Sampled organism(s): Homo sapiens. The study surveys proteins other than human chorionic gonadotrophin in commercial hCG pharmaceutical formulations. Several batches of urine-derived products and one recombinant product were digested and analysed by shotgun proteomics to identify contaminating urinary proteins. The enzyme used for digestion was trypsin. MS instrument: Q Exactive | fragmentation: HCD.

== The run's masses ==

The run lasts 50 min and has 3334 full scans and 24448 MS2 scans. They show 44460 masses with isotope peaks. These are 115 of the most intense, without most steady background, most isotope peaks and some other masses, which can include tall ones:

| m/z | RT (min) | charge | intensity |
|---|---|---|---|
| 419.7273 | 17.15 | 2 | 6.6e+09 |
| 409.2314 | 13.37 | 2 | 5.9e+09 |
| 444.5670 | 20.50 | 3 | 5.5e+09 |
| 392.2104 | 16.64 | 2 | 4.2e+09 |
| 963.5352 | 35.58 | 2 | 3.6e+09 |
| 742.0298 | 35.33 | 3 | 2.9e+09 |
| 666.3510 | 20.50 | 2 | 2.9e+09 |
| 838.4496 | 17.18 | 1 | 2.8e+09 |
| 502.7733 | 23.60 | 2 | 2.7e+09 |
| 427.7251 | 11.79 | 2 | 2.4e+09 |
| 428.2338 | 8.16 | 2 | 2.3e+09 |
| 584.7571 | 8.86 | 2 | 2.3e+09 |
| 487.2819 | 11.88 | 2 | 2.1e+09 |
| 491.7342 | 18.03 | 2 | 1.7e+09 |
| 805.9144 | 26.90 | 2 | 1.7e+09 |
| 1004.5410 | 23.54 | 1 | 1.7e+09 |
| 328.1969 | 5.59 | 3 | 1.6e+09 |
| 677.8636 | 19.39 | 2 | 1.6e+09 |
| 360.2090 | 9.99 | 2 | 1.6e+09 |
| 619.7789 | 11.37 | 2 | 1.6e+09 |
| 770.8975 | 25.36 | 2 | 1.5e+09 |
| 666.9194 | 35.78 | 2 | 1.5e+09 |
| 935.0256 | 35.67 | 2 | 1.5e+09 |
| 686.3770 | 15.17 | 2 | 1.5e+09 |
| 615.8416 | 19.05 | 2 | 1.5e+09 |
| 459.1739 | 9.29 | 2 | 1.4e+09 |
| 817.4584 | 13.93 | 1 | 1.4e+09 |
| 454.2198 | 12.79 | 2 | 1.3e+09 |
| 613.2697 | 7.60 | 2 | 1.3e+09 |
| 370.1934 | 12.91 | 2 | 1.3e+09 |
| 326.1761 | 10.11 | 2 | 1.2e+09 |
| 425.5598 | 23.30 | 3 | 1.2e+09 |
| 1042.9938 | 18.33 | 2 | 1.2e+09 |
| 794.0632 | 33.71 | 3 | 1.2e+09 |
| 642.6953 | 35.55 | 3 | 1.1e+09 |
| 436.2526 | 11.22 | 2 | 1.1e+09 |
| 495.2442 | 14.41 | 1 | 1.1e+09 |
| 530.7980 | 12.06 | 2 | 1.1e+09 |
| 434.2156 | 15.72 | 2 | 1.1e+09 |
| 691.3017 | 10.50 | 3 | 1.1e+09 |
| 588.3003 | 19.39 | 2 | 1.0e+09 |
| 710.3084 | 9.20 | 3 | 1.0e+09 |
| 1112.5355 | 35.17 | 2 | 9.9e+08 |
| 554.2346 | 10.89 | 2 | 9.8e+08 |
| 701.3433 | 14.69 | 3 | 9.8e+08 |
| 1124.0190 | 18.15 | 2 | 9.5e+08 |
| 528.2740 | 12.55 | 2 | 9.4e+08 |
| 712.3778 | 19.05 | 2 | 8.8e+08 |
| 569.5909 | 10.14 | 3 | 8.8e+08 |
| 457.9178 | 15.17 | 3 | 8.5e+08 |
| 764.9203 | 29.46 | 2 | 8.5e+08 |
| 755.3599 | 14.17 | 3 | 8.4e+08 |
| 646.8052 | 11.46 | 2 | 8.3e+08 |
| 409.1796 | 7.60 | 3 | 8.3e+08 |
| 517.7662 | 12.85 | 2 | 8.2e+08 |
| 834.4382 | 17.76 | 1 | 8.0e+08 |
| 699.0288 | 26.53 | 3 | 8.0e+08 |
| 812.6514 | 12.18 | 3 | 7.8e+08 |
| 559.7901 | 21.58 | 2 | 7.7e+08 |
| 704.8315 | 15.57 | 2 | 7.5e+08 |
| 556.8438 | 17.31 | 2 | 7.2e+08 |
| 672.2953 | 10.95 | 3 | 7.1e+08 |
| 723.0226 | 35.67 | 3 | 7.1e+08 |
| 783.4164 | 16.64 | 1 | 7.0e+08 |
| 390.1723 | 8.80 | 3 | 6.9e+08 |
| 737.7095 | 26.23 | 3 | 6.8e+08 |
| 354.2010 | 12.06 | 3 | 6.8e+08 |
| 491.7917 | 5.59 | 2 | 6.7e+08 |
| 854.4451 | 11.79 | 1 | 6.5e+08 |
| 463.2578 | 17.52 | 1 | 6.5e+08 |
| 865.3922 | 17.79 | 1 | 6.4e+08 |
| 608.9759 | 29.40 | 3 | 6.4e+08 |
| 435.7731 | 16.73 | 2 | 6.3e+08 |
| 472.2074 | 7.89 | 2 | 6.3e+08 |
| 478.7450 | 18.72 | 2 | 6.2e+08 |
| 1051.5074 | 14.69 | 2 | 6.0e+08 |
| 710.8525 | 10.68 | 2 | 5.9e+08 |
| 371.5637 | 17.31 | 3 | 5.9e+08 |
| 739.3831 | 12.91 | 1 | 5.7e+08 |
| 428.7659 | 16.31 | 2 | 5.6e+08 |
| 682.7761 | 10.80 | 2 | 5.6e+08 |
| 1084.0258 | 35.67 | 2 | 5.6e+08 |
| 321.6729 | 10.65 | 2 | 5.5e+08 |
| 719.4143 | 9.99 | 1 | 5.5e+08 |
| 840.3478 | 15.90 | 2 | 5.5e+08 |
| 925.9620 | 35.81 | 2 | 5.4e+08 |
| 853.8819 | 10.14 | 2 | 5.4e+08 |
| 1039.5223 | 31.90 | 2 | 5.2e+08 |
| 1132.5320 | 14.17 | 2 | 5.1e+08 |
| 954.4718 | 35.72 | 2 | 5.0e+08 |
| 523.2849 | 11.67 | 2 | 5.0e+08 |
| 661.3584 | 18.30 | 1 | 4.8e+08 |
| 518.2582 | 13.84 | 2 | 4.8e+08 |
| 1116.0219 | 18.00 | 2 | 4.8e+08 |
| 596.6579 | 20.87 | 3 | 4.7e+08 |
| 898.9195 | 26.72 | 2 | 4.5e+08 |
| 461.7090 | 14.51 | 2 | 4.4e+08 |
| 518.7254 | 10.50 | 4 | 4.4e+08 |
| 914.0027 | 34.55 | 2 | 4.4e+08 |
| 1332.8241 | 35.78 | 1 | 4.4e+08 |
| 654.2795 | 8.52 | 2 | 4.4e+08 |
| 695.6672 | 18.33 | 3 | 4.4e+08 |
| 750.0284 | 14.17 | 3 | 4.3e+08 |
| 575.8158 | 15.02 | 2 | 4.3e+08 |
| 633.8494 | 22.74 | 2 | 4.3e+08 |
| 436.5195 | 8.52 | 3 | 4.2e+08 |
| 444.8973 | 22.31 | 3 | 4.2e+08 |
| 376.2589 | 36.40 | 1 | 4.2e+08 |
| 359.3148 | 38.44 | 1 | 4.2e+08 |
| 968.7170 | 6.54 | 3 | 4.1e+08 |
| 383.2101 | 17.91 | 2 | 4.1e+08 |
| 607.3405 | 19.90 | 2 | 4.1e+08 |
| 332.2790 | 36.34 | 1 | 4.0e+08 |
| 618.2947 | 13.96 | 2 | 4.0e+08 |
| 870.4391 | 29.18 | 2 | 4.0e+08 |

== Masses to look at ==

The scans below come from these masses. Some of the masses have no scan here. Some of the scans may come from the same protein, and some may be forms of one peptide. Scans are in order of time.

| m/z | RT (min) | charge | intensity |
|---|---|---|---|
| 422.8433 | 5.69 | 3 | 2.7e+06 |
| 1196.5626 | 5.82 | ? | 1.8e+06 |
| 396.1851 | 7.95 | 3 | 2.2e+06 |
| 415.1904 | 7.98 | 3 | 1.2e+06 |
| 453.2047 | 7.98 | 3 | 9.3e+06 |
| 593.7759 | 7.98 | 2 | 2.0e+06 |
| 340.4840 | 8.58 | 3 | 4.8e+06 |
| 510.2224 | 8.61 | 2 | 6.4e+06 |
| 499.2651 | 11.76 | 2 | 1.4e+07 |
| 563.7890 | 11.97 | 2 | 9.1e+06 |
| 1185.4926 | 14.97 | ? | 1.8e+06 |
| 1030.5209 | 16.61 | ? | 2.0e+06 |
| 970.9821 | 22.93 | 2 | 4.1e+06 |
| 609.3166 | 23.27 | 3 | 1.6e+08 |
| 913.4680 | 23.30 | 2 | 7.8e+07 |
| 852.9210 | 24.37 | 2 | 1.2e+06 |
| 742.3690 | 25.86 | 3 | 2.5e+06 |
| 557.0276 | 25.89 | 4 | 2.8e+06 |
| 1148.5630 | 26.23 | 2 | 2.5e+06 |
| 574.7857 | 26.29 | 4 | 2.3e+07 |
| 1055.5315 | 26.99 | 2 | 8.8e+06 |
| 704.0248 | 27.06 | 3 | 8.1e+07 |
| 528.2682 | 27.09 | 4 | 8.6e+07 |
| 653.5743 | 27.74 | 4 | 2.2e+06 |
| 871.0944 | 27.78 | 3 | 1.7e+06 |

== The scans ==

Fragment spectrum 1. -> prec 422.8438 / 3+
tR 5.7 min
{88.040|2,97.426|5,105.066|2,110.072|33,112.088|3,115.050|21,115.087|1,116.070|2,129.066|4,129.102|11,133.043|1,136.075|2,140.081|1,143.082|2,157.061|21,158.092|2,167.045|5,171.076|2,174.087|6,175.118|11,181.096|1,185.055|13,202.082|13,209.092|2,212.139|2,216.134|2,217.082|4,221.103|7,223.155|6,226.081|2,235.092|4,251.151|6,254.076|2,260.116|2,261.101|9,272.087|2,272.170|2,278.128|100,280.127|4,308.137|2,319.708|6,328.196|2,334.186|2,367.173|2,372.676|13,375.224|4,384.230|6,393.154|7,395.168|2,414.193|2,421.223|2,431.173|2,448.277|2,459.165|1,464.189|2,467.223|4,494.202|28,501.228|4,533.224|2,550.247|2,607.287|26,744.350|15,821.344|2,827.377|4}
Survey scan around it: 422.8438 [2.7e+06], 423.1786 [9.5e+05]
ID: SNSSM[+15.9949]HITDCR
Estimated confidence: 99%
Other contenders: nothing close
Identified fragments: [(88.040, "imm. D"), (110.072, "imm. H"), (112.088, "imm. R-NH3"), (158.092, "y1-NH3"), (174.087, "a2"), (175.118, "y1"), (185.055, "b2-NH3"), (202.082, "b2"), (217.082, "TD internal"), (223.155, "HI-CO internal"), (251.151, "HI internal"), (260.116, "y2-H2O"), (261.101, "y2-NH3"), (272.087, "b3-NH3"), (278.128, "y2"), (372.676, "y6²⁺"), (393.154, "y3"), (459.165, "SSM[+15.9949]H internal"), (467.223, "HITD internal"), (494.202, "y4"), (501.228, "y9-CH4SO²⁺"), (533.224, "y9²⁺"), (607.287, "y5"), (744.350, "y6"), (827.377, "y7-CH4SO")]

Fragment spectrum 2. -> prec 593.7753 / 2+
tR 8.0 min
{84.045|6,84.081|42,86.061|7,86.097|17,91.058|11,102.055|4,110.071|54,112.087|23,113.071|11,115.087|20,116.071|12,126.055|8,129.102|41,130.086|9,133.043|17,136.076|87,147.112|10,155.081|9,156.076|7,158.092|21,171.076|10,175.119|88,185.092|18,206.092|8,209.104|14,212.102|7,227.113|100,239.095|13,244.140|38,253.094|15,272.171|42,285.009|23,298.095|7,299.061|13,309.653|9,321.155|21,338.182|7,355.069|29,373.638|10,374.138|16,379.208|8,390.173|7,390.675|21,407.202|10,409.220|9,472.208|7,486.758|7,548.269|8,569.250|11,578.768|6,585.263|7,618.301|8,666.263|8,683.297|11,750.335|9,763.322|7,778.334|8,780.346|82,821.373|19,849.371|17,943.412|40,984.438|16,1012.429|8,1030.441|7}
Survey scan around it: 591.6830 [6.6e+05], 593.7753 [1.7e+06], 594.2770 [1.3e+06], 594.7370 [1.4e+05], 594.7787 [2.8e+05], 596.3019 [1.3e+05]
ID: SRYPNC[+57.0215]AYR
Estimated confidence: 99%
Other contenders: nothing close
Identified fragments: [(112.087, "imm. R-NH3"), (133.043, "imm. C(cam)"), (136.076, "imm. Y"), (158.092, "y1-NH3"), (175.119, "y1"), (212.102, "PN internal"), (227.113, "b2-NH3"), (244.140, "b2"), (309.653, "b5²⁺"), (321.155, "y2-NH3"), (338.182, "y2"), (379.208, "a3"), (390.173, "b3-NH3"), (390.675, "y6²⁺"), (407.202, "b3"), (409.220, "y3"), (472.208, "y7²⁺"), (569.250, "y4"), (585.263, "p-NH3²⁺"), (618.301, "b5"), (666.263, "y5-NH3"), (683.297, "y5"), (750.335, "a6"), (763.322, "y6-NH3"), (778.334, "b6"), (780.346, "y6"), (821.373, "a7"), (849.371, "b7"), (943.412, "y7"), (984.438, "a8"), (1012.429, "b8")]

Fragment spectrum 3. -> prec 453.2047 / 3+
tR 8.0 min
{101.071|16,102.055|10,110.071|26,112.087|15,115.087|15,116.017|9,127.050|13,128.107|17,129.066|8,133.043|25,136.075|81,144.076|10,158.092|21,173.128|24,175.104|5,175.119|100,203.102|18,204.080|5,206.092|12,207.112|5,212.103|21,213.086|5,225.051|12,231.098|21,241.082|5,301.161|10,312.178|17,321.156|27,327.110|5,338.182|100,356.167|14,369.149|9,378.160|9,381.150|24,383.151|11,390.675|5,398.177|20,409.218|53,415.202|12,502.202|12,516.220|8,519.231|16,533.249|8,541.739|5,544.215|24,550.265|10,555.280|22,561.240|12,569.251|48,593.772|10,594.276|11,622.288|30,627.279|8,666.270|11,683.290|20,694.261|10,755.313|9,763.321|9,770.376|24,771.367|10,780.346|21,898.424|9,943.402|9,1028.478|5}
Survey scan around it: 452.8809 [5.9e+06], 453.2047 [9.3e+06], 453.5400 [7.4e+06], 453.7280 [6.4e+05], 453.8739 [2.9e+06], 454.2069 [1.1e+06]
Compared with scan 2, the neutral mass is about 171.06 Da heavier. The two peak together, so the shorter may have broken off the longer in the ion source. Recurring here: scan 2's y1, y2, y3, y4, y5, y6, y6²⁺ and y7. Shifted by that mass: that scan's b2 to 415.202 (b4 here).
ID: NGSRYPNC[+57.0215]AYR
Estimated confidence: 99%
Other contenders: nothing close
Identified fragments: [(112.087, "imm. R-NH3"), (133.043, "imm. C(cam)"), (136.075, "imm. Y"), (144.076, "a2"), (158.092, "y1-NH3"), (175.119, "y1"), (212.103, "PN internal"), (301.161, "GSR internal"), (321.156, "y2-NH3"), (338.182, "y2"), (390.675, "y6²⁺"), (398.177, "b4-NH3"), (409.218, "y3"), (415.202, "b4"), (502.202, "b9-NH3²⁺"), (541.739, "y8-NH3²⁺"), (550.265, "y8²⁺"), (561.240, "b5-NH3"), (569.251, "y4"), (593.772, "y9²⁺"), (594.276, "y9²⁺+i"), (622.288, "y10²⁺"), (666.270, "y5-NH3"), (683.290, "y5"), (763.321, "y6-NH3"), (780.346, "y6"), (943.402, "y7")]

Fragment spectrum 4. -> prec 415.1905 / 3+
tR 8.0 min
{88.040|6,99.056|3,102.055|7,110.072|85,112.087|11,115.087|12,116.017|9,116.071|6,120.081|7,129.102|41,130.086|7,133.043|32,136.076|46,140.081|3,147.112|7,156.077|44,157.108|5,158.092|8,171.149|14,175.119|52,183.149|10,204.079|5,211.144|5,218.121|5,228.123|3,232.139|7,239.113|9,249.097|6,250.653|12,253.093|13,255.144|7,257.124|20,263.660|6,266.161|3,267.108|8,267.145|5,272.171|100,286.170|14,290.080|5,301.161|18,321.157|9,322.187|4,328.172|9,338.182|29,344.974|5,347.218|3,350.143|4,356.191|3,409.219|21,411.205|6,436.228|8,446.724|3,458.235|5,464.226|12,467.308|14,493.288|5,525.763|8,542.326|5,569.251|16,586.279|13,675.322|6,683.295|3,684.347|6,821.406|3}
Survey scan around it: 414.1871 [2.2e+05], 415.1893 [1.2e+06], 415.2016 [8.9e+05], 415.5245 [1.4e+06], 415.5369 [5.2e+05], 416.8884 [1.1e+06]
Against scan 2, the neutral mass is about 57.01 Da heavier. The two peak together, so the shorter may have broken off the longer in the ion source. The peaks in common include scan 2's y1, y2, y3, y4 and y5. Moved by the same mass: that scan's b2 to 301.161 (b3 here), b3 to 464.226 (b4 here), b5 to 675.322 (b6 here).
ID: GSRYPNC[+57.0215]AYR
Estimated confidence: 99%
Other contenders: nothing close
Identified fragments: [(112.087, "imm. R-NH3"), (133.043, "imm. C(cam)"), (136.076, "imm. Y"), (157.108, "y1-H2O"), (158.092, "y1-NH3"), (175.119, "y1"), (301.161, "b3"), (321.157, "y2-NH3"), (338.182, "y2"), (409.219, "y3"), (436.228, "a4"), (464.226, "b4"), (569.251, "y4"), (675.322, "b6"), (683.295, "y5")]

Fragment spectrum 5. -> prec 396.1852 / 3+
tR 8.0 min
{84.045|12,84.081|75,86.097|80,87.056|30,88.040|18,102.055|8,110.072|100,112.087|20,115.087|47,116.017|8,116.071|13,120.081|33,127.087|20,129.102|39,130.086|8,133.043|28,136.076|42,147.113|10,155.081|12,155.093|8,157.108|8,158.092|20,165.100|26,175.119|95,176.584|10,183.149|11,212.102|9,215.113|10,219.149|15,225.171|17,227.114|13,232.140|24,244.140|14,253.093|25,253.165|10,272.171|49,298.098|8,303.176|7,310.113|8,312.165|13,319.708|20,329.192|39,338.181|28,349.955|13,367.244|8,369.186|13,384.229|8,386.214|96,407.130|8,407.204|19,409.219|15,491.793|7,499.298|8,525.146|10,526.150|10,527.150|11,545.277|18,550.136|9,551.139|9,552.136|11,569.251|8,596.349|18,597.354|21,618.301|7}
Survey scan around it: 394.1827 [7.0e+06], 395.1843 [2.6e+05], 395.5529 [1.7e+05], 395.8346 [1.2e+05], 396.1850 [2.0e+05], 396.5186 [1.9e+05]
The same neutral mass as scan 2, at another charge and at about the same time. Recurring here: scan 2's b2, b3, b5, y1, y2, y3 and y4.
ID: SRYPNC[+57.0215]AYR
Estimated confidence: 99%
Other contenders: nothing close
Identified fragments: [(87.056, "imm. N"), (112.087, "imm. R-NH3"), (133.043, "imm. C(cam)"), (136.076, "imm. Y"), (157.108, "y1-H2O"), (158.092, "y1-NH3"), (175.119, "y1"), (227.114, "b2-NH3"), (244.140, "b2"), (338.181, "y2"), (407.204, "b3"), (409.219, "y3"), (569.251, "y4"), (618.301, "b5")]

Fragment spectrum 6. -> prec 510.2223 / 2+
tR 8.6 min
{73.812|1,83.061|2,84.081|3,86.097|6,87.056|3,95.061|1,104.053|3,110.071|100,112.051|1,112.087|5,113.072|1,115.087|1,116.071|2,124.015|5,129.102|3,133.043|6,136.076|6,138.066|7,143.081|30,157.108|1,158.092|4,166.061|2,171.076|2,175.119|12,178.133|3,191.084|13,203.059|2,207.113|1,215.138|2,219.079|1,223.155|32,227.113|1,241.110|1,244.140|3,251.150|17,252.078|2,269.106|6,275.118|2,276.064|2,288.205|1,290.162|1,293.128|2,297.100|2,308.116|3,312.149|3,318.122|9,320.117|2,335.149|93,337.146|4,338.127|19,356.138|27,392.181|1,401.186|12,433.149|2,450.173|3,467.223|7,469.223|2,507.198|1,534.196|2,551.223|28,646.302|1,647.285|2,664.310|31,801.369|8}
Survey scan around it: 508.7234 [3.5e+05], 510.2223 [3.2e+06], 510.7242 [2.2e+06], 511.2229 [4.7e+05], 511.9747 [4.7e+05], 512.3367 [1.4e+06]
ID: SMHITDC[+57.0215]R
Estimated confidence: 99%
Other contenders: nothing close
Identified fragments: [(86.097, "imm. L/I"), (104.053, "imm. M"), (110.071, "imm. H"), (112.087, "imm. R-NH3"), (133.043, "imm. C(cam)"), (157.108, "y1-H2O"), (158.092, "y1-NH3"), (175.119, "y1"), (191.084, "a2"), (215.138, "IT internal"), (219.079, "b2"), (223.155, "HI-CO internal"), (241.110, "MH-CO internal"), (251.150, "HI internal"), (269.106, "MH internal"), (276.064, "DC[+57.0215] internal"), (318.122, "y2-NH3"), (335.149, "y2"), (338.127, "b3-H2O"), (356.138, "b3"), (392.181, "y6-H2O²⁺"), (401.186, "y6²⁺"), (433.149, "y3-NH3"), (450.173, "y3"), (467.223, "HITD internal"), (469.223, "b4"), (534.196, "y4-NH3"), (551.223, "y4"), (646.302, "y5-H2O"), (647.285, "y5-NH3"), (664.310, "y5"), (801.369, "y6")]

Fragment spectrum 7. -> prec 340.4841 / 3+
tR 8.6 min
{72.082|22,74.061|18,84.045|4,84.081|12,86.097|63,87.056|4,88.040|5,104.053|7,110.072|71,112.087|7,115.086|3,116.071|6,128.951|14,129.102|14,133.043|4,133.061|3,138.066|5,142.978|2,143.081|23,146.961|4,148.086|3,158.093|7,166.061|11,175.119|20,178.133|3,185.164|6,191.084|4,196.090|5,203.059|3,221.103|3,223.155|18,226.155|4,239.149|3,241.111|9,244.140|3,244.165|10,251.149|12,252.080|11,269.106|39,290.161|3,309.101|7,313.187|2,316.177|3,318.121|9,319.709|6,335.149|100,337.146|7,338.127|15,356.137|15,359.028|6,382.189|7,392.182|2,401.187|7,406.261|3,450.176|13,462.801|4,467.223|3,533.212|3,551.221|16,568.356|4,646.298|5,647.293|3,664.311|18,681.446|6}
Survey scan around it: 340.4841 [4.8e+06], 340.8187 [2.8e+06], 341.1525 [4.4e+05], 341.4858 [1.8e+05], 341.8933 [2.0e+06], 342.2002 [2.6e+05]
Same neutral mass as scan 6, in a different charge state and at about the same time. The peaks in common include scan 6's b3, y1, y2, y3, y4, y5 and y6²⁺.
ID: SMHITDC[+57.0215]R
Estimated confidence: 99%
Other contenders: nothing close
Identified fragments: [(74.061, "imm. T"), (86.097, "imm. L/I"), (88.040, "imm. D"), (104.053, "imm. M"), (110.072, "imm. H"), (112.087, "imm. R-NH3"), (133.043, "imm. C(cam)"), (158.093, "y1-NH3"), (175.119, "y1"), (191.084, "a2"), (223.155, "HI-CO internal"), (241.111, "MH-CO internal"), (251.149, "HI internal"), (269.106, "MH internal"), (318.121, "y2-NH3"), (335.149, "y2"), (338.127, "b3-H2O"), (356.137, "b3"), (382.189, "MHI internal"), (392.182, "y6-H2O²⁺"), (401.187, "y6²⁺"), (450.176, "y3"), (467.223, "HITD internal"), (533.212, "y4-H2O"), (551.221, "y4"), (646.298, "y5-H2O"), (664.311, "y5")]

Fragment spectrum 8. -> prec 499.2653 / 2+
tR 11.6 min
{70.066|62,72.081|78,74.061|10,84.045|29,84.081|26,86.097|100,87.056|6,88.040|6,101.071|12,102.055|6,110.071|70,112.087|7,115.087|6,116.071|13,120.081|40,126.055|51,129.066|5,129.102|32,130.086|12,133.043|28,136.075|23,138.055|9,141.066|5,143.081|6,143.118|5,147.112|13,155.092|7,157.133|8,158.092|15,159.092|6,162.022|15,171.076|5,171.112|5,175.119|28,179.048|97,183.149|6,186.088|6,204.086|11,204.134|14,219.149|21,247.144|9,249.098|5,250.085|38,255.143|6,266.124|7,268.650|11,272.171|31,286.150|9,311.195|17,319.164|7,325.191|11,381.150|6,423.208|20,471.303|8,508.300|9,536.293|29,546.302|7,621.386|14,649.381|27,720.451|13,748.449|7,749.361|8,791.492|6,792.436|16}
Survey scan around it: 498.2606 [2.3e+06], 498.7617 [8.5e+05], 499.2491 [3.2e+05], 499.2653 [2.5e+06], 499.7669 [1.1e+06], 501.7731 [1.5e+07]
ID: ERHIIVAC[+57.0215]
Estimated confidence: 95%
Other contenders: nothing close
Identified fragments: [(72.081, "imm. V"), (84.045, "imm. E-H2O"), (86.097, "imm. L/I"), (102.055, "a1"), (110.071, "imm. H"), (112.087, "imm. R-NH3"), (133.043, "imm. C(cam)"), (143.118, "VA-CO internal"), (171.112, "VA internal"), (179.048, "y1"), (250.085, "y2"), (268.650, "b4²⁺"), (286.150, "b2"), (325.191, "b5²⁺"), (423.208, "b3"), (508.300, "a4"), (536.293, "b4"), (621.386, "a5"), (649.381, "b5"), (720.451, "a6"), (748.449, "b6")]

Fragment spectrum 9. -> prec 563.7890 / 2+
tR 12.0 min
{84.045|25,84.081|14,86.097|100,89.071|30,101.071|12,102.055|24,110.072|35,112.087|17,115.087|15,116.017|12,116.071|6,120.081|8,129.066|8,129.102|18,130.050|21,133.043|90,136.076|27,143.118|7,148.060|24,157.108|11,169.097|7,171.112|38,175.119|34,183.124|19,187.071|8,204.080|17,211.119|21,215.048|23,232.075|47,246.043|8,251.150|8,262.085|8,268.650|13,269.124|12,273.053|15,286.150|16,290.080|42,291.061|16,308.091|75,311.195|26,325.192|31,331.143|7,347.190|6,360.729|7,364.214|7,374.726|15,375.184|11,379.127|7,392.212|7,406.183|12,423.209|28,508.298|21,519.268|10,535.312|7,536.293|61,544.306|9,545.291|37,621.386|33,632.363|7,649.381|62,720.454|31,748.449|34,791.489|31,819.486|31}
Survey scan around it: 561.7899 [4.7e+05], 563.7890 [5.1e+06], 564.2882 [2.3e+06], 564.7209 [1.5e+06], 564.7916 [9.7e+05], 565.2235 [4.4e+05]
Against scan 8, the neutral mass is about 129.05 Da heavier. Recurring here: that scan's b2, b3, b4, b4²⁺, b5, b5²⁺ and b6. Moved by the same mass: that scan's y1 to 308.091 (y2 here), y2 to 379.127 (y3 here).
ID: ERHIIVAC[+57.0215]E
Estimated confidence: 90%
Other contenders: REHIIVAC[+57.0215]E (10%)
These differ by one swap of neighbours.
Identified fragments (best match): [(84.045, "imm. E-H2O"), (86.097, "imm. L/I"), (102.055, "a1"), (110.072, "imm. H"), (112.087, "imm. R-NH3"), (130.050, "y1-H2O"), (133.043, "imm. C(cam)"), (143.118, "VA-CO internal"), (148.060, "y1"), (171.112, "VA internal"), (204.080, "AC[+57.0215]-CO internal"), (232.075, "AC[+57.0215] internal"), (251.150, "HI internal"), (268.650, "b4²⁺"), (269.124, "b2-NH3"), (286.150, "b2"), (290.080, "y2-H2O"), (308.091, "y2"), (325.192, "b5²⁺"), (331.143, "VAC[+57.0215] internal"), (374.726, "b6²⁺"), (379.127, "y3"), (406.183, "b3-NH3"), (423.209, "b3"), (508.298, "a4"), (519.268, "b4-NH3"), (536.293, "b4"), (621.386, "a5"), (649.381, "b5"), (720.454, "a6"), (748.449, "b6"), (791.489, "a7"), (819.486, "b7")]

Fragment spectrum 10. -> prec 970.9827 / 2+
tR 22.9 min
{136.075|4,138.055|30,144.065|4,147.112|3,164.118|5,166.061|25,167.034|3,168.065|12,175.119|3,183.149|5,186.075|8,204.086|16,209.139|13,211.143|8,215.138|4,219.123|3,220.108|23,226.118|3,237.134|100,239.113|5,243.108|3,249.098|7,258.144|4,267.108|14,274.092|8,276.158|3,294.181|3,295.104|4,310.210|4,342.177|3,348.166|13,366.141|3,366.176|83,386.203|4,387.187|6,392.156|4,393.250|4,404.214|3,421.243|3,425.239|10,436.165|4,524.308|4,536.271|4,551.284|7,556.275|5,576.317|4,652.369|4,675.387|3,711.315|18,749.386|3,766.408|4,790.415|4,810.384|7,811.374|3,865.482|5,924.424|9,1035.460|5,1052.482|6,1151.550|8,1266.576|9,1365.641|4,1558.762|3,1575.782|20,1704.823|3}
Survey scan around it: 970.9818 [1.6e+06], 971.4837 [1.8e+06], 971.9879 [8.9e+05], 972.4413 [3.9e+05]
ID: VHEPLVDVQNVC[+57.0215]FQEK
Estimated confidence: 99%
Other contenders: nothing close
Identified fragments: [(147.112, "y1"), (183.149, "PL-CO internal"), (209.139, "a2"), (211.143, "PL internal"), (219.123, "b2-H2O"), (237.134, "b2"), (239.113, "HE-CO internal"), (243.108, "QN internal"), (249.098, "HE-H2O internal"), (258.144, "y2-H2O"), (267.108, "HE internal"), (276.158, "y2"), (310.210, "PLV internal"), (342.177, "VQN internal"), (348.166, "b3-H2O"), (366.176, "b3"), (386.203, "y3-H2O"), (387.187, "y3-NH3"), (404.214, "y3"), (425.239, "PLVD internal"), (436.165, "C[+57.0215]FQ internal"), (524.308, "PLVDV internal"), (551.284, "y4"), (576.317, "b5"), (652.369, "PLVDVQ internal"), (675.387, "b6"), (711.315, "y5"), (790.415, "b7"), (810.384, "y6"), (924.424, "y7"), (1035.460, "y8-NH3"), (1052.482, "y8"), (1151.550, "y9"), (1266.576, "y10"), (1365.641, "y11"), (1558.762, "y13-NH3"), (1575.782, "y13"), (1704.823, "y14")]

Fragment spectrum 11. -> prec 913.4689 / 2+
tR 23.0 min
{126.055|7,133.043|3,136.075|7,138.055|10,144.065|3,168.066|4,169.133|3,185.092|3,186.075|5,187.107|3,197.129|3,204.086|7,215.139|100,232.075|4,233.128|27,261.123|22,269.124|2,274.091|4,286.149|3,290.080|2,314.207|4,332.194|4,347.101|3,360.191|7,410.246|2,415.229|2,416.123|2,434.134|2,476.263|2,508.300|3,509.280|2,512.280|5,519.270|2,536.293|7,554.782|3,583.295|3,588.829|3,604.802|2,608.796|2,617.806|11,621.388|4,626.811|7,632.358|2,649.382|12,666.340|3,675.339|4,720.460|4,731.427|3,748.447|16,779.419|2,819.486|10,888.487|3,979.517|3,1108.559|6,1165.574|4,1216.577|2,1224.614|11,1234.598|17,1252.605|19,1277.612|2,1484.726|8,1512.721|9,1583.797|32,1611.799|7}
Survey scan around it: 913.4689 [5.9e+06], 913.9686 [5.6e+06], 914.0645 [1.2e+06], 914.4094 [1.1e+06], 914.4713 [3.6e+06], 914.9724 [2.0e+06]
Compared with scan 9, this peptide measures about 699.36 Da heavier. The peaks in common include scan 9's b2, b4, b5, b6 and b7.
ID: ERHIIVAC[+57.0215]EGSPYVPV
Estimated confidence: 98%
Other contenders: nothing close
Identified fragments: [(133.043, "imm. C(cam)"), (136.075, "imm. Y"), (185.092, "SP internal"), (197.129, "y2-H2O"), (215.139, "y2"), (232.075, "AC[+57.0215] internal"), (233.128, "PY-CO internal"), (261.123, "PY internal"), (269.124, "b2-NH3"), (286.149, "b2"), (290.080, "C[+57.0215]E internal"), (314.207, "y3"), (347.101, "C[+57.0215]EG internal"), (360.191, "PYV internal"), (434.134, "C[+57.0215]EGS internal"), (508.300, "a4"), (519.270, "b4-NH3"), (536.293, "b4"), (554.782, "b9²⁺"), (583.295, "b10²⁺"), (617.806, "b11-H2O²⁺"), (621.388, "a5"), (626.811, "b11²⁺"), (632.358, "b5-NH3"), (649.382, "b5"), (666.340, "b12-H2O²⁺"), (675.339, "b12²⁺"), (731.427, "b6-NH3"), (748.447, "b6"), (819.486, "b7"), (979.517, "b8"), (1108.559, "b9"), (1165.574, "b10"), (1224.614, "a11"), (1234.598, "b11-H2O"), (1252.605, "b11"), (1484.726, "a13"), (1512.721, "b13"), (1583.797, "a14"), (1611.799, "b14")]

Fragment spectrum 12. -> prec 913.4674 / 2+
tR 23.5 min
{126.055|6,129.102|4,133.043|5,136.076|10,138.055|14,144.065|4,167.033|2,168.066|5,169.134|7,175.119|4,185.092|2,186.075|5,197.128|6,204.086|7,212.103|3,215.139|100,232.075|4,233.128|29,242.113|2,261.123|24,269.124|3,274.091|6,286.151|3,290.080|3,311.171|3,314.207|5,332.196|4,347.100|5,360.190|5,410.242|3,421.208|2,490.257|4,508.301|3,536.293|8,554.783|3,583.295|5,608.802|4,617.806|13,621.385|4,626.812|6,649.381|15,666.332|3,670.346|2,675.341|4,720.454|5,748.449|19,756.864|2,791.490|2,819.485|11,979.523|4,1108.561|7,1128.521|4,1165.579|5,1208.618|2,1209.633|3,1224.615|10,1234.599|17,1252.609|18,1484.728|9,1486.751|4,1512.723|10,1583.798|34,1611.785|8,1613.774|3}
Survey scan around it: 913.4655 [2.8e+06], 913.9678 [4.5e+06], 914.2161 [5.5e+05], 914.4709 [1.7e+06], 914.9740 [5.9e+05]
Same precursor as scan 11. Shared peaks include scan 11's b10²⁺, b11, b11²⁺, b12²⁺, b13, b14, y2 and y3.
ID: ERHIIVAC[+57.0215]EGSPYVPV
Estimated confidence: 99%
Other contenders: nothing close
Identified fragments: [(133.043, "imm. C(cam)"), (136.076, "imm. Y"), (185.092, "SP internal"), (197.128, "y2-H2O"), (215.139, "y2"), (232.075, "AC[+57.0215] internal"), (233.128, "PY-CO internal"), (242.113, "GSP internal"), (261.123, "PY internal"), (269.124, "b2-NH3"), (286.151, "b2"), (290.080, "C[+57.0215]E internal"), (314.207, "y3"), (347.100, "C[+57.0215]EG internal"), (360.190, "PYV internal"), (490.257, "b8²⁺"), (508.301, "a4"), (536.293, "b4"), (554.783, "b9²⁺"), (583.295, "b10²⁺"), (617.806, "b11-H2O²⁺"), (621.385, "a5"), (626.812, "b11²⁺"), (649.381, "b5"), (666.332, "b12-H2O²⁺"), (675.341, "b12²⁺"), (720.454, "a6"), (748.449, "b6"), (756.864, "b13²⁺"), (791.490, "a7"), (819.485, "b7"), (979.523, "b8"), (1108.561, "b9"), (1165.579, "b10"), (1224.615, "a11"), (1234.599, "b11-H2O"), (1252.609, "b11"), (1484.728, "a13"), (1512.723, "b13"), (1583.798, "a14"), (1611.785, "b14")]

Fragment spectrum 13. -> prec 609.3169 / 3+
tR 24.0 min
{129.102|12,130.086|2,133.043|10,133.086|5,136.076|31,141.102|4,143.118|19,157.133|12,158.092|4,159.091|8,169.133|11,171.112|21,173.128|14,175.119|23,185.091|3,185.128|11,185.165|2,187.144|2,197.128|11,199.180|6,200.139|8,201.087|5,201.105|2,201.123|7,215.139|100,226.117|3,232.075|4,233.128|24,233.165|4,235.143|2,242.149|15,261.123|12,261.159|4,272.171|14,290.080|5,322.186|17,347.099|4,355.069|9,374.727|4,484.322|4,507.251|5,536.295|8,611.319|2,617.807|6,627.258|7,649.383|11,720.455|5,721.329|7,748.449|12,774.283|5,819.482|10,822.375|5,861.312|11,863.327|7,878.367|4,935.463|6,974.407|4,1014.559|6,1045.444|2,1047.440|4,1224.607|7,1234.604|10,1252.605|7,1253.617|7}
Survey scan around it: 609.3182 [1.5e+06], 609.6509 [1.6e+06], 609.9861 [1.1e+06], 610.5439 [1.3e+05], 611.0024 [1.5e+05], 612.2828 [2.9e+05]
Same neutral mass as scan 11, at another charge. Recurring here: scan 11's b4, b5, b6, b7, b11 and y2.
ID: ERHIIVAC[+57.0215]EGSPYVPV
Estimated confidence: 85%
Other contenders: nothing close
Identified fragments: [(133.043, "imm. C(cam)"), (136.076, "imm. Y"), (197.128, "y2-H2O"), (215.139, "y2"), (347.099, "C[+57.0215]EG internal"), (374.727, "b6²⁺"), (536.295, "b4"), (617.807, "b11-H2O²⁺"), (649.383, "b5"), (720.455, "a6"), (748.449, "b6"), (819.482, "b7"), (1234.604, "b11-H2O"), (1252.605, "b11"), (1253.617, "b11+i")]

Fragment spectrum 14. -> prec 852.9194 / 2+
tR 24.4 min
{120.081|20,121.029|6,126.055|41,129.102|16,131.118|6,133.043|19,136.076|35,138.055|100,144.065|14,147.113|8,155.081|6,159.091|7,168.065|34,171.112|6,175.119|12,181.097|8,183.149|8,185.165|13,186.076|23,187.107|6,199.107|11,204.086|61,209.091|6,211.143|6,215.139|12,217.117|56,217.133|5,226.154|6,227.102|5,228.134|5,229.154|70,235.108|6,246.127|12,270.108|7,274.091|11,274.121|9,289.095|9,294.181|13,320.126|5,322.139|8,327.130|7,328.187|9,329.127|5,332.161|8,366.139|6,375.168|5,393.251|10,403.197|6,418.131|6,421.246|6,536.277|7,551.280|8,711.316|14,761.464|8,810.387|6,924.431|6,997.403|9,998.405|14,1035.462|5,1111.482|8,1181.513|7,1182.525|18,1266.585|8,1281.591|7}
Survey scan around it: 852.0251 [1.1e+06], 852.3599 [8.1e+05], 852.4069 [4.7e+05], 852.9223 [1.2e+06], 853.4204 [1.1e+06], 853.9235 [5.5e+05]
Against scan 10, this peptide measures about 236.13 Da lighter. The peaks in common include scan 10's y1, y4, y5, y6, y7 and y10.
ID: EPLVDVQNVC[+57.0215]FQEK
Estimated confidence: 90%
Other contenders: nothing close
Identified fragments: [(120.081, "imm. F"), (129.102, "y1-H2O"), (133.043, "imm. C(cam)"), (147.113, "y1"), (199.107, "a2"), (209.091, "b2-H2O"), (227.102, "b2"), (421.246, "b4-H2O"), (536.277, "b5-H2O"), (551.280, "y4"), (711.316, "y5"), (810.387, "y6"), (924.431, "y7"), (1035.462, "y8-NH3"), (1266.585, "y10")]

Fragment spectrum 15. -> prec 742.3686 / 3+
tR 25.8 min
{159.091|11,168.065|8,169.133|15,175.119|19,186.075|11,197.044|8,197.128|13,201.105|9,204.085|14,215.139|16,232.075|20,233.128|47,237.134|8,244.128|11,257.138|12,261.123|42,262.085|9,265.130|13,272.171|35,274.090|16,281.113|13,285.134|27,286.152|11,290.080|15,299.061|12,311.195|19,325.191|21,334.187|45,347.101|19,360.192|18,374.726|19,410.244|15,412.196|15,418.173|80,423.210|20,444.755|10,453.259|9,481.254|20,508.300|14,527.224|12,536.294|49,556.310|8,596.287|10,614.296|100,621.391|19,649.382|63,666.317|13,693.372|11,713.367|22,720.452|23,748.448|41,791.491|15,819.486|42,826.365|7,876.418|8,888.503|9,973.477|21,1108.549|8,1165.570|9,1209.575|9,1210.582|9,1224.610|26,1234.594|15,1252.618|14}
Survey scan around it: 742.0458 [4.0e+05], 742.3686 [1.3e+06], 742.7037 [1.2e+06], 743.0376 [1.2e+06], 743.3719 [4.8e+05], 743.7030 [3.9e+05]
Relative to scan 13, the neutral mass is about 399.16 Da heavier. Shared peaks include scan 13's b4, b5, b6, b6²⁺, b7 and b11. Shifted by that mass: that scan's y2 to 614.296 (y5 here).
ID: ERHIIVAC[+57.0215]EGSPYVPVHFD
Estimated confidence: 99%
Other contenders: nothing close
Identified fragments: [(169.133, "VP-CO internal"), (197.128, "VP internal"), (232.075, "AC[+57.0215] internal"), (233.128, "PY-CO internal"), (237.134, "VH internal"), (257.138, "HF-CO internal"), (261.123, "PY internal"), (262.085, "C[+57.0215]E-CO internal"), (281.113, "y2"), (285.134, "HF internal"), (286.152, "b2"), (290.080, "C[+57.0215]E internal"), (325.191, "b5²⁺"), (334.187, "PVH internal"), (347.101, "C[+57.0215]EG internal"), (360.192, "PYV internal"), (374.726, "b6²⁺"), (410.244, "b7²⁺"), (418.173, "y3"), (423.210, "b3"), (481.254, "b8-H2O²⁺"), (508.300, "a4"), (536.294, "b4"), (556.310, "PYVPV internal"), (596.287, "y5-H2O"), (614.296, "y5"), (649.382, "b5"), (666.317, "b12-H2O²⁺"), (693.372, "PYVPVH internal"), (713.367, "y6"), (720.452, "a6"), (748.448, "b6"), (791.491, "a7"), (819.486, "b7"), (876.418, "y7"), (973.477, "y8"), (1108.549, "b9"), (1165.570, "b10"), (1224.610, "a11"), (1234.594, "b11-H2O"), (1252.618, "b11")]

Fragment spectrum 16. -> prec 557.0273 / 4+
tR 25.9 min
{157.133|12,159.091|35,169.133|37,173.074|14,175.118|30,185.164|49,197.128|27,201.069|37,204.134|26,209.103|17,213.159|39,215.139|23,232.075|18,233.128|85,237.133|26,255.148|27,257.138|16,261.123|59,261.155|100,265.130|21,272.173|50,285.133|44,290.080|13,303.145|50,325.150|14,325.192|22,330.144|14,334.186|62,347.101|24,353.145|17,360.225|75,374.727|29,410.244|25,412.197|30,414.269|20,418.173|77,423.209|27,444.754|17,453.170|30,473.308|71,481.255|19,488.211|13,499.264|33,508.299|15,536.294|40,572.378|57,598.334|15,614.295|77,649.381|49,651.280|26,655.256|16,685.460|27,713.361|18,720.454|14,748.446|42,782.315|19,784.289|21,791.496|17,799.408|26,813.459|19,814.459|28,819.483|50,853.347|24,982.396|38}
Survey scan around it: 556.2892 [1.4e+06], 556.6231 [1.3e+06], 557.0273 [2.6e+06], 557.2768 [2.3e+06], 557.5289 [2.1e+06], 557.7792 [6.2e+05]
Same neutral mass as scan 15, in a different charge state and at about the same time. The peaks in common include that scan's b5²⁺, b6, b6²⁺, b7, b7²⁺, y3, y5 and y6.
ID: ERHIIVAC[+57.0215]EGSPYVPVHFD
Estimated confidence: 90%
Other contenders: nothing close
Identified fragments: [(325.192, "b5²⁺"), (334.186, "PVH internal"), (347.101, "C[+57.0215]EG internal"), (374.727, "b6²⁺"), (410.244, "b7²⁺"), (418.173, "y3"), (423.209, "b3"), (481.255, "b8-H2O²⁺"), (508.299, "a4"), (536.294, "b4"), (614.295, "y5"), (649.381, "b5"), (713.361, "y6"), (720.454, "a6"), (748.446, "b6"), (819.483, "b7")]

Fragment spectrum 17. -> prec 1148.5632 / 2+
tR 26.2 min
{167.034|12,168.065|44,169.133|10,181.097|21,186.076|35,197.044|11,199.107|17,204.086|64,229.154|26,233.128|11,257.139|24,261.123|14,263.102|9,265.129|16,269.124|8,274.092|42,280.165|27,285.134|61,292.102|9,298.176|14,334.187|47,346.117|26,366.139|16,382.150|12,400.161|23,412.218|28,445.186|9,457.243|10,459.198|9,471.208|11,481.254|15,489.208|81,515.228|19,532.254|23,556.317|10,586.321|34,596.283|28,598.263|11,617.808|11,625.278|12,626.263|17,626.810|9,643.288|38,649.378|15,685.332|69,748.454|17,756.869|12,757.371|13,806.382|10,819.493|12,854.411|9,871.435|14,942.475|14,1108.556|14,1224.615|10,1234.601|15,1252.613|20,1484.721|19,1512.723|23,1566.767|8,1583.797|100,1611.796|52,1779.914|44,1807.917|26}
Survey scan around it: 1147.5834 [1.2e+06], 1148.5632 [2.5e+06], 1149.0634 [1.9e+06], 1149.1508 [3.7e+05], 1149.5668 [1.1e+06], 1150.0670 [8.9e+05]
Against scan 15, this peptide measures about 71.03 Da heavier. The peaks in common include that scan's b5, b6, b7, b9 and b11. Shifted by that mass: scan 15's y3 to 489.208 (y4 here), y5 to 685.332 (y6 here).
ID: ERHIIVAC[+57.0215]EGSPYVPVHFDA
Estimated confidence: 90%
Other contenders: nothing close
Identified fragments: [(269.124, "b2-NH3"), (334.187, "PVH internal"), (400.161, "HFD internal"), (457.243, "PYVP internal"), (481.254, "PVHF internal"), (489.208, "y4"), (556.317, "PYVPV internal"), (596.283, "PVHFD internal"), (617.808, "b11-H2O²⁺"), (626.810, "b11²⁺"), (649.378, "b5"), (685.332, "y6"), (748.454, "b6"), (756.869, "b13²⁺"), (757.371, "b13²⁺+i"), (819.493, "b7"), (1108.556, "b9"), (1224.615, "a11"), (1234.601, "b11-H2O"), (1252.613, "b11"), (1512.723, "b13"), (1583.797, "a14"), (1611.796, "b14"), (1779.914, "a16"), (1807.917, "b16")]

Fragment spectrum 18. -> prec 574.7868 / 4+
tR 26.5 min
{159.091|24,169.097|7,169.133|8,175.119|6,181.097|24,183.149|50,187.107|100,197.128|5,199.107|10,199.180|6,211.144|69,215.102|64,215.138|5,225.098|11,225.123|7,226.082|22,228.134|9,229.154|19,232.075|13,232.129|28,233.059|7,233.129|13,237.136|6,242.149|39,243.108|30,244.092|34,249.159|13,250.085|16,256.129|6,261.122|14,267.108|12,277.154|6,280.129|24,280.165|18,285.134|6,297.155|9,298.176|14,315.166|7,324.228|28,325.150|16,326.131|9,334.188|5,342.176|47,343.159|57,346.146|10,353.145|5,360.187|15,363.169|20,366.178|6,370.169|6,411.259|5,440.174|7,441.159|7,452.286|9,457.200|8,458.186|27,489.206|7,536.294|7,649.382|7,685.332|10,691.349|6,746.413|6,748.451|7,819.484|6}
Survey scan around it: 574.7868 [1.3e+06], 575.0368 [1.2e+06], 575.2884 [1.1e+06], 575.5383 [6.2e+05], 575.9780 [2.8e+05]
Same neutral mass as scan 17, in a different charge state and at about the same time. The peaks in common include scan 17's b5, b6, b7, y4 and y6.
ID: ERHIIVAC[+57.0215]EGSPYVPVHFDA
Estimated confidence: 55%
Other contenders: nothing close
Identified fragments: [(489.206, "y4"), (536.294, "b4"), (649.382, "b5"), (685.332, "y6"), (748.451, "b6"), (819.484, "b7")]

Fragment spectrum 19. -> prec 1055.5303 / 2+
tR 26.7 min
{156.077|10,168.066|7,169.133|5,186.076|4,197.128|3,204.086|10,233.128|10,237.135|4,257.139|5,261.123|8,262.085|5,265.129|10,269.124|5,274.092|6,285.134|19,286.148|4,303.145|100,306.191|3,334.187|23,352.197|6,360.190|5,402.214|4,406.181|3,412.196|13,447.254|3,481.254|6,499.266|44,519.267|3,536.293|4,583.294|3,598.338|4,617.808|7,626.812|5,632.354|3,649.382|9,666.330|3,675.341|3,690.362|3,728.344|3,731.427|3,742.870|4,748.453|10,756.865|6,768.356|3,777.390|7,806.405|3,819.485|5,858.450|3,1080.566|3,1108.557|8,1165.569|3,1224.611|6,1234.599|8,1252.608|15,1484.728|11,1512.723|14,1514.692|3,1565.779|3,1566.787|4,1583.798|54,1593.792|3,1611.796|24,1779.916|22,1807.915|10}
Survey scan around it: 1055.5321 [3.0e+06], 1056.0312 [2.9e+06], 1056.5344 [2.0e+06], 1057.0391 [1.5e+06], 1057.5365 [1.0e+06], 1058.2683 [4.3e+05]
Compared with scan 16, the neutral mass is about 115.03 Da lighter. The peaks in common include scan 16's b4, b5, b6 and b7. Moved by the same mass: scan 16's y3 to 303.145 (y2 here), y5 to 499.266 (y4 here), y6 to 598.338 (y5 here).
ID: ERHIIVAC[+57.0215]EGSPYVPVHF
Estimated confidence: 95%
Other contenders: nothing close
Identified fragments: [(169.133, "VP-CO internal"), (197.128, "VP internal"), (233.128, "PY-CO internal"), (237.135, "VH internal"), (261.123, "PY internal"), (269.124, "b2-NH3"), (285.134, "y2-H2O"), (286.148, "b2"), (303.145, "y2"), (334.187, "PVH internal"), (360.190, "PYV internal"), (402.214, "y3"), (406.181, "b3-NH3"), (481.254, "y4-H2O"), (499.266, "y4"), (519.267, "b4-NH3"), (536.293, "b4"), (583.294, "b10²⁺"), (598.338, "y5"), (617.808, "b11-H2O²⁺"), (626.812, "b11²⁺"), (632.354, "b5-NH3"), (649.382, "b5"), (666.330, "b12-H2O²⁺"), (675.341, "b12²⁺"), (731.427, "b6-NH3"), (748.453, "b6"), (756.865, "b13²⁺"), (806.405, "b14²⁺"), (819.485, "b7"), (858.450, "y7"), (1080.566, "a9"), (1108.557, "b9"), (1165.569, "b10"), (1224.611, "a11"), (1234.599, "b11-H2O"), (1252.608, "b11"), (1484.728, "a13"), (1512.723, "b13"), (1583.798, "a14"), (1593.792, "b14-H2O"), (1611.796, "b14"), (1779.916, "a16"), (1807.915, "b16")]

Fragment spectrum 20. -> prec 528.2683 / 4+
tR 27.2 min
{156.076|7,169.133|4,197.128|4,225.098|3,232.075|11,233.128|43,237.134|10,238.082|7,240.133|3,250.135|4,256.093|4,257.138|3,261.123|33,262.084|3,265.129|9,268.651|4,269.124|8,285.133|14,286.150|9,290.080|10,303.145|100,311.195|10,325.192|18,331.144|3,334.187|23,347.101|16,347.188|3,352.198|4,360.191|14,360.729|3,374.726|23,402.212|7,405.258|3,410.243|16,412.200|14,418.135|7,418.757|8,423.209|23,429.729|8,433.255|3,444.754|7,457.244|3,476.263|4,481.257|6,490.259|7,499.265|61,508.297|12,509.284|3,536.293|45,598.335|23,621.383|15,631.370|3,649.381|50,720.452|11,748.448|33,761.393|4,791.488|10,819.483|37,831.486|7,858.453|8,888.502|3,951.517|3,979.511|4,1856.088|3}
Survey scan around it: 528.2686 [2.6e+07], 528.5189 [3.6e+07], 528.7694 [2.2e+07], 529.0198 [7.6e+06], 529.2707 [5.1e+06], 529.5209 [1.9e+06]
Same neutral mass as scan 19, at another charge and at about the same time. The peaks in common include that scan's b5, b6, b7, y2, y3, y4, y5 and y7.
ID: ERHIIVAC[+57.0215]EGSPYVPVHF
Estimated confidence: 99%
Other contenders: nothing close
Identified fragments: [(169.133, "VP-CO internal"), (197.128, "VP internal"), (232.075, "AC[+57.0215] internal"), (233.128, "PY-CO internal"), (237.134, "VH internal"), (250.135, "y4²⁺"), (261.123, "PY internal"), (262.084, "C[+57.0215]E-CO internal"), (268.651, "b4²⁺"), (269.124, "b2-NH3"), (285.133, "y2-H2O"), (286.150, "b2"), (290.080, "C[+57.0215]E internal"), (303.145, "y2"), (325.192, "b5²⁺"), (331.144, "VAC[+57.0215] internal"), (334.187, "PVH internal"), (347.101, "C[+57.0215]EG internal"), (360.191, "PYV internal"), (374.726, "b6²⁺"), (402.212, "y3"), (410.243, "b7²⁺"), (418.135, "AC[+57.0215]EG internal"), (423.209, "b3"), (429.729, "y7²⁺"), (433.255, "VPVH internal"), (457.244, "PYVP internal"), (481.257, "b8-H2O²⁺"), (490.259, "b8²⁺"), (499.265, "y4"), (508.297, "a4"), (536.293, "b4"), (598.335, "y5"), (621.383, "a5"), (631.370, "b5-H2O"), (649.381, "b5"), (720.452, "a6"), (748.448, "b6"), (761.393, "y6"), (791.488, "a7"), (819.483, "b7"), (858.453, "y7"), (951.517, "a8"), (979.511, "b8")]

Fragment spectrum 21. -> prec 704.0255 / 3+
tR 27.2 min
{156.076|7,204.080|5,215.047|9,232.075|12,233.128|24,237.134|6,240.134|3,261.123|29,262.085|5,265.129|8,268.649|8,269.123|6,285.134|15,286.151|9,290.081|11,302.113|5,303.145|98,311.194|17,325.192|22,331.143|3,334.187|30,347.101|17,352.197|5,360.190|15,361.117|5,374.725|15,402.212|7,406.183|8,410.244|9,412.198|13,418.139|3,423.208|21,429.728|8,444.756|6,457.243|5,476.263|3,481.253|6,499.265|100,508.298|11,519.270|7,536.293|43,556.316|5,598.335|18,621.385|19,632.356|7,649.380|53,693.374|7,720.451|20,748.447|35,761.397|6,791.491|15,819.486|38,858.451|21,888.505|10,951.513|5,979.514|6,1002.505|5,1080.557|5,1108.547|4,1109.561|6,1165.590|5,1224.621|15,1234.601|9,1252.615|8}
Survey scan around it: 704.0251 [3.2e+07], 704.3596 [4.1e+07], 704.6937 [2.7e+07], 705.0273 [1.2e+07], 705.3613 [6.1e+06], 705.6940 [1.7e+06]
The same neutral mass as scan 19, in a different charge state and at about the same time. Recurring here: scan 19's b9, b10, b11, y2, y3, y4, y5 and y7.
ID: ERHIIVAC[+57.0215]EGSPYVPVHF
Estimated confidence: 98%
Other contenders: nothing close
Identified fragments: [(204.080, "AC[+57.0215]-CO internal"), (232.075, "AC[+57.0215] internal"), (233.128, "PY-CO internal"), (237.134, "VH internal"), (261.123, "PY internal"), (262.085, "C[+57.0215]E-CO internal"), (268.649, "b4²⁺"), (269.123, "b2-NH3"), (285.134, "y2-H2O"), (286.151, "b2"), (290.081, "C[+57.0215]E internal"), (303.145, "y2"), (325.192, "b5²⁺"), (331.143, "VAC[+57.0215] internal"), (334.187, "PVH internal"), (347.101, "C[+57.0215]EG internal"), (360.190, "PYV internal"), (361.117, "AC[+57.0215]E internal"), (374.725, "b6²⁺"), (402.212, "y3"), (406.183, "b3-NH3"), (410.244, "b7²⁺"), (418.139, "AC[+57.0215]EG internal"), (423.208, "b3"), (429.728, "y7²⁺"), (457.243, "PYVP internal"), (481.253, "b8-H2O²⁺"), (499.265, "y4"), (508.298, "a4"), (519.270, "b4-NH3"), (536.293, "b4"), (556.316, "PYVPV internal"), (598.335, "y5"), (621.385, "a5"), (632.356, "b5-NH3"), (649.380, "b5"), (693.374, "PYVPVH internal"), (720.451, "a6"), (748.447, "b6"), (761.397, "y6"), (791.491, "a7"), (819.486, "b7"), (858.451, "y7"), (951.513, "a8"), (979.514, "b8"), (1002.505, "y9"), (1080.557, "a9"), (1108.547, "b9"), (1165.590, "b10"), (1224.621, "a11"), (1234.601, "b11-H2O"), (1252.615, "b11")]

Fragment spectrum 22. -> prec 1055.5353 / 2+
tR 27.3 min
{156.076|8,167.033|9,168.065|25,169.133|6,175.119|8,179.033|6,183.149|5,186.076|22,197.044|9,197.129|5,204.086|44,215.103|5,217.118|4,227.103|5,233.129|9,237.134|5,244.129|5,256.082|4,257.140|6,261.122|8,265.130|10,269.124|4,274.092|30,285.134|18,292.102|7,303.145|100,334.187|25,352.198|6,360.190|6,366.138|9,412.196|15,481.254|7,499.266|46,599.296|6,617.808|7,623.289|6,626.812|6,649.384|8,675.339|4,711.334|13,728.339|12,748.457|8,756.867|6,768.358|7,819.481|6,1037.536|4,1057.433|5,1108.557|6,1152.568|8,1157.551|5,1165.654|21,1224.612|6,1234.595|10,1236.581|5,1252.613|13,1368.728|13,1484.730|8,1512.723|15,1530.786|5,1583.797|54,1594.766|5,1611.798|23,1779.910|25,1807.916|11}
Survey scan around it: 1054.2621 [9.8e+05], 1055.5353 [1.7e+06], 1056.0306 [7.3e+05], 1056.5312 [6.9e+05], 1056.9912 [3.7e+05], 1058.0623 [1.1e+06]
Same neutral mass as scan 21, at another charge and at about the same time. Shared peaks include that scan's b5, b6, b7, b9, b11, y2 and y4.
ID: ERHIIVAC[+57.0215]EGSPYVPVHF
Estimated confidence: 95%
Other contenders: nothing close
Identified fragments: [(269.124, "b2-NH3"), (285.134, "y2-H2O"), (303.145, "y2"), (334.187, "PVH internal"), (360.190, "PYV internal"), (481.254, "y4-H2O"), (499.266, "y4"), (617.808, "b11-H2O²⁺"), (626.812, "b11²⁺"), (649.384, "b5"), (675.339, "b12²⁺"), (748.457, "b6"), (756.867, "b13²⁺"), (819.481, "b7"), (1108.557, "b9"), (1224.612, "a11"), (1234.595, "b11-H2O"), (1252.613, "b11"), (1484.730, "a13"), (1512.723, "b13"), (1583.797, "a14"), (1594.766, "b14-NH3"), (1611.798, "b14"), (1807.916, "b16")]

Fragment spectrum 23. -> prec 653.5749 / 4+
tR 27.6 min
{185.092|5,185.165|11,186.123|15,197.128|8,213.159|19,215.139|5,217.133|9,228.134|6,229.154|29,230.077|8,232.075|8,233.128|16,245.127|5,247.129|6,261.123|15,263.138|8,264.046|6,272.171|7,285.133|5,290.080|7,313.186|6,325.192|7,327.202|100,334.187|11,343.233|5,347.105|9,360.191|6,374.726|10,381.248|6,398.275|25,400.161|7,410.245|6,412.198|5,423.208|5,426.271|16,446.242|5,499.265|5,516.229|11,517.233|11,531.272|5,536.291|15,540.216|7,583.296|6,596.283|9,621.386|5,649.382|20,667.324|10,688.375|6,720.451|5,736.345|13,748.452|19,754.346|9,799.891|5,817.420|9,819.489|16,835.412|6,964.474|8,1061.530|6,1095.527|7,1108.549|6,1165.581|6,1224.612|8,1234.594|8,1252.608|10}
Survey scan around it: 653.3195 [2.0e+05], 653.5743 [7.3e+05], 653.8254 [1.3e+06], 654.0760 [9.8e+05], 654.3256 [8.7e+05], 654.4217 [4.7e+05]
Relative to scan 17, the neutral mass is about 315.16 Da heavier. The peaks in common include scan 17's b5, b6, b7, b9 and b11.
ID: ERHIIVAC[+57.0215]EGSPYVPVHFDASVE
Estimated confidence: 90%
Other contenders: nothing close
Identified fragments: [(217.133, "b5³⁺"), (247.129, "y2"), (325.192, "b5²⁺"), (334.187, "PVH internal"), (347.105, "C[+57.0215]EG internal"), (360.191, "PYV internal"), (374.726, "b6²⁺"), (400.161, "HFD internal"), (410.245, "b7²⁺"), (423.208, "b3"), (536.291, "b4"), (583.296, "b10²⁺"), (596.283, "PVHFD internal"), (621.386, "a5"), (649.382, "b5"), (667.324, "PVHFDA internal"), (720.451, "a6"), (748.452, "b6"), (819.489, "b7"), (964.474, "b17-NH3²⁺"), (1095.527, "b19-NH3²⁺"), (1108.549, "b9"), (1165.581, "b10"), (1224.612, "a11"), (1234.594, "b11-H2O"), (1252.608, "b11")]

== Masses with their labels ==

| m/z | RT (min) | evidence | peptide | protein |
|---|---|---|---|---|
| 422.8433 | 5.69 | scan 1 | SNSSM[+15.9949]HITDCR | RNASE1 |
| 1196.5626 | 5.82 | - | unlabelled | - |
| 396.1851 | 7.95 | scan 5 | SRYPNC[+57.0215]AYR | RNASE1 |
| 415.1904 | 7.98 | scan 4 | GSRYPNC[+57.0215]AYR | RNASE1 |
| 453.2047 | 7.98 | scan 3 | NGSRYPNC[+57.0215]AYR | RNASE1 |
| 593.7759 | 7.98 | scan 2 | SRYPNC[+57.0215]AYR | RNASE1 |
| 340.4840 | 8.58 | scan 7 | SMHITDC[+57.0215]R | RNASE1 |
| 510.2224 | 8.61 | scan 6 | SMHITDC[+57.0215]R | RNASE1 |
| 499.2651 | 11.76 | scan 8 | ERHIIVAC[+57.0215] | RNASE1 |
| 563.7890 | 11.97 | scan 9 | ERHIIVAC[+57.0215]E | RNASE1 |
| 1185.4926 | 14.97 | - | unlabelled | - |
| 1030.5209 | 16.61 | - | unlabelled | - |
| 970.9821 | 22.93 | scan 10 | VHEPLVDVQNVC[+57.0215]FQEK | RNASE1 |
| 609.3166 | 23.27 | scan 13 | ERHIIVAC[+57.0215]EGSPYVPV | RNASE1 |
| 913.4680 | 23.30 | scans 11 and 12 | ERHIIVAC[+57.0215]EGSPYVPV | RNASE1 |
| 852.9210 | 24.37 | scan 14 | EPLVDVQNVC[+57.0215]FQEK | RNASE1 |
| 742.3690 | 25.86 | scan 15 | ERHIIVAC[+57.0215]EGSPYVPVHFD | RNASE1 |
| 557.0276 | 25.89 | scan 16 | ERHIIVAC[+57.0215]EGSPYVPVHFD | RNASE1 |
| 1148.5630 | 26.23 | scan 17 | ERHIIVAC[+57.0215]EGSPYVPVHFDA | RNASE1 |
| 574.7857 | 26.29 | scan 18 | ERHIIVAC[+57.0215]EGSPYVPVHFDA (uncertain) | RNASE1, if the peptide is right |
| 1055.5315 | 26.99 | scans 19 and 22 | ERHIIVAC[+57.0215]EGSPYVPVHF | RNASE1 |
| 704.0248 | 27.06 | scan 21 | ERHIIVAC[+57.0215]EGSPYVPVHF | RNASE1 |
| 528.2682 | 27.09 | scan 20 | ERHIIVAC[+57.0215]EGSPYVPVHF | RNASE1 |
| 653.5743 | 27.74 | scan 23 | ERHIIVAC[+57.0215]EGSPYVPVHFDASVE | RNASE1 |
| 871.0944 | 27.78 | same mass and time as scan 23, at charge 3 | ERHIIVAC[+57.0215]EGSPYVPVHFDASVE | RNASE1 |

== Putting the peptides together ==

- Scans 1, 2, 3, 4, 5, 6, 7, 8, 9, 10, 11, 12, 13, 14, 15, 16, 17, 19, 20, 21, 22 and 23: 14 peptides of Ribonuclease pancreatic (RNASE1, P07998). These scans cover residues 75-90, 103-113, 116-126 and 131-153 of its 156 residues. Scan 18 may belong here too.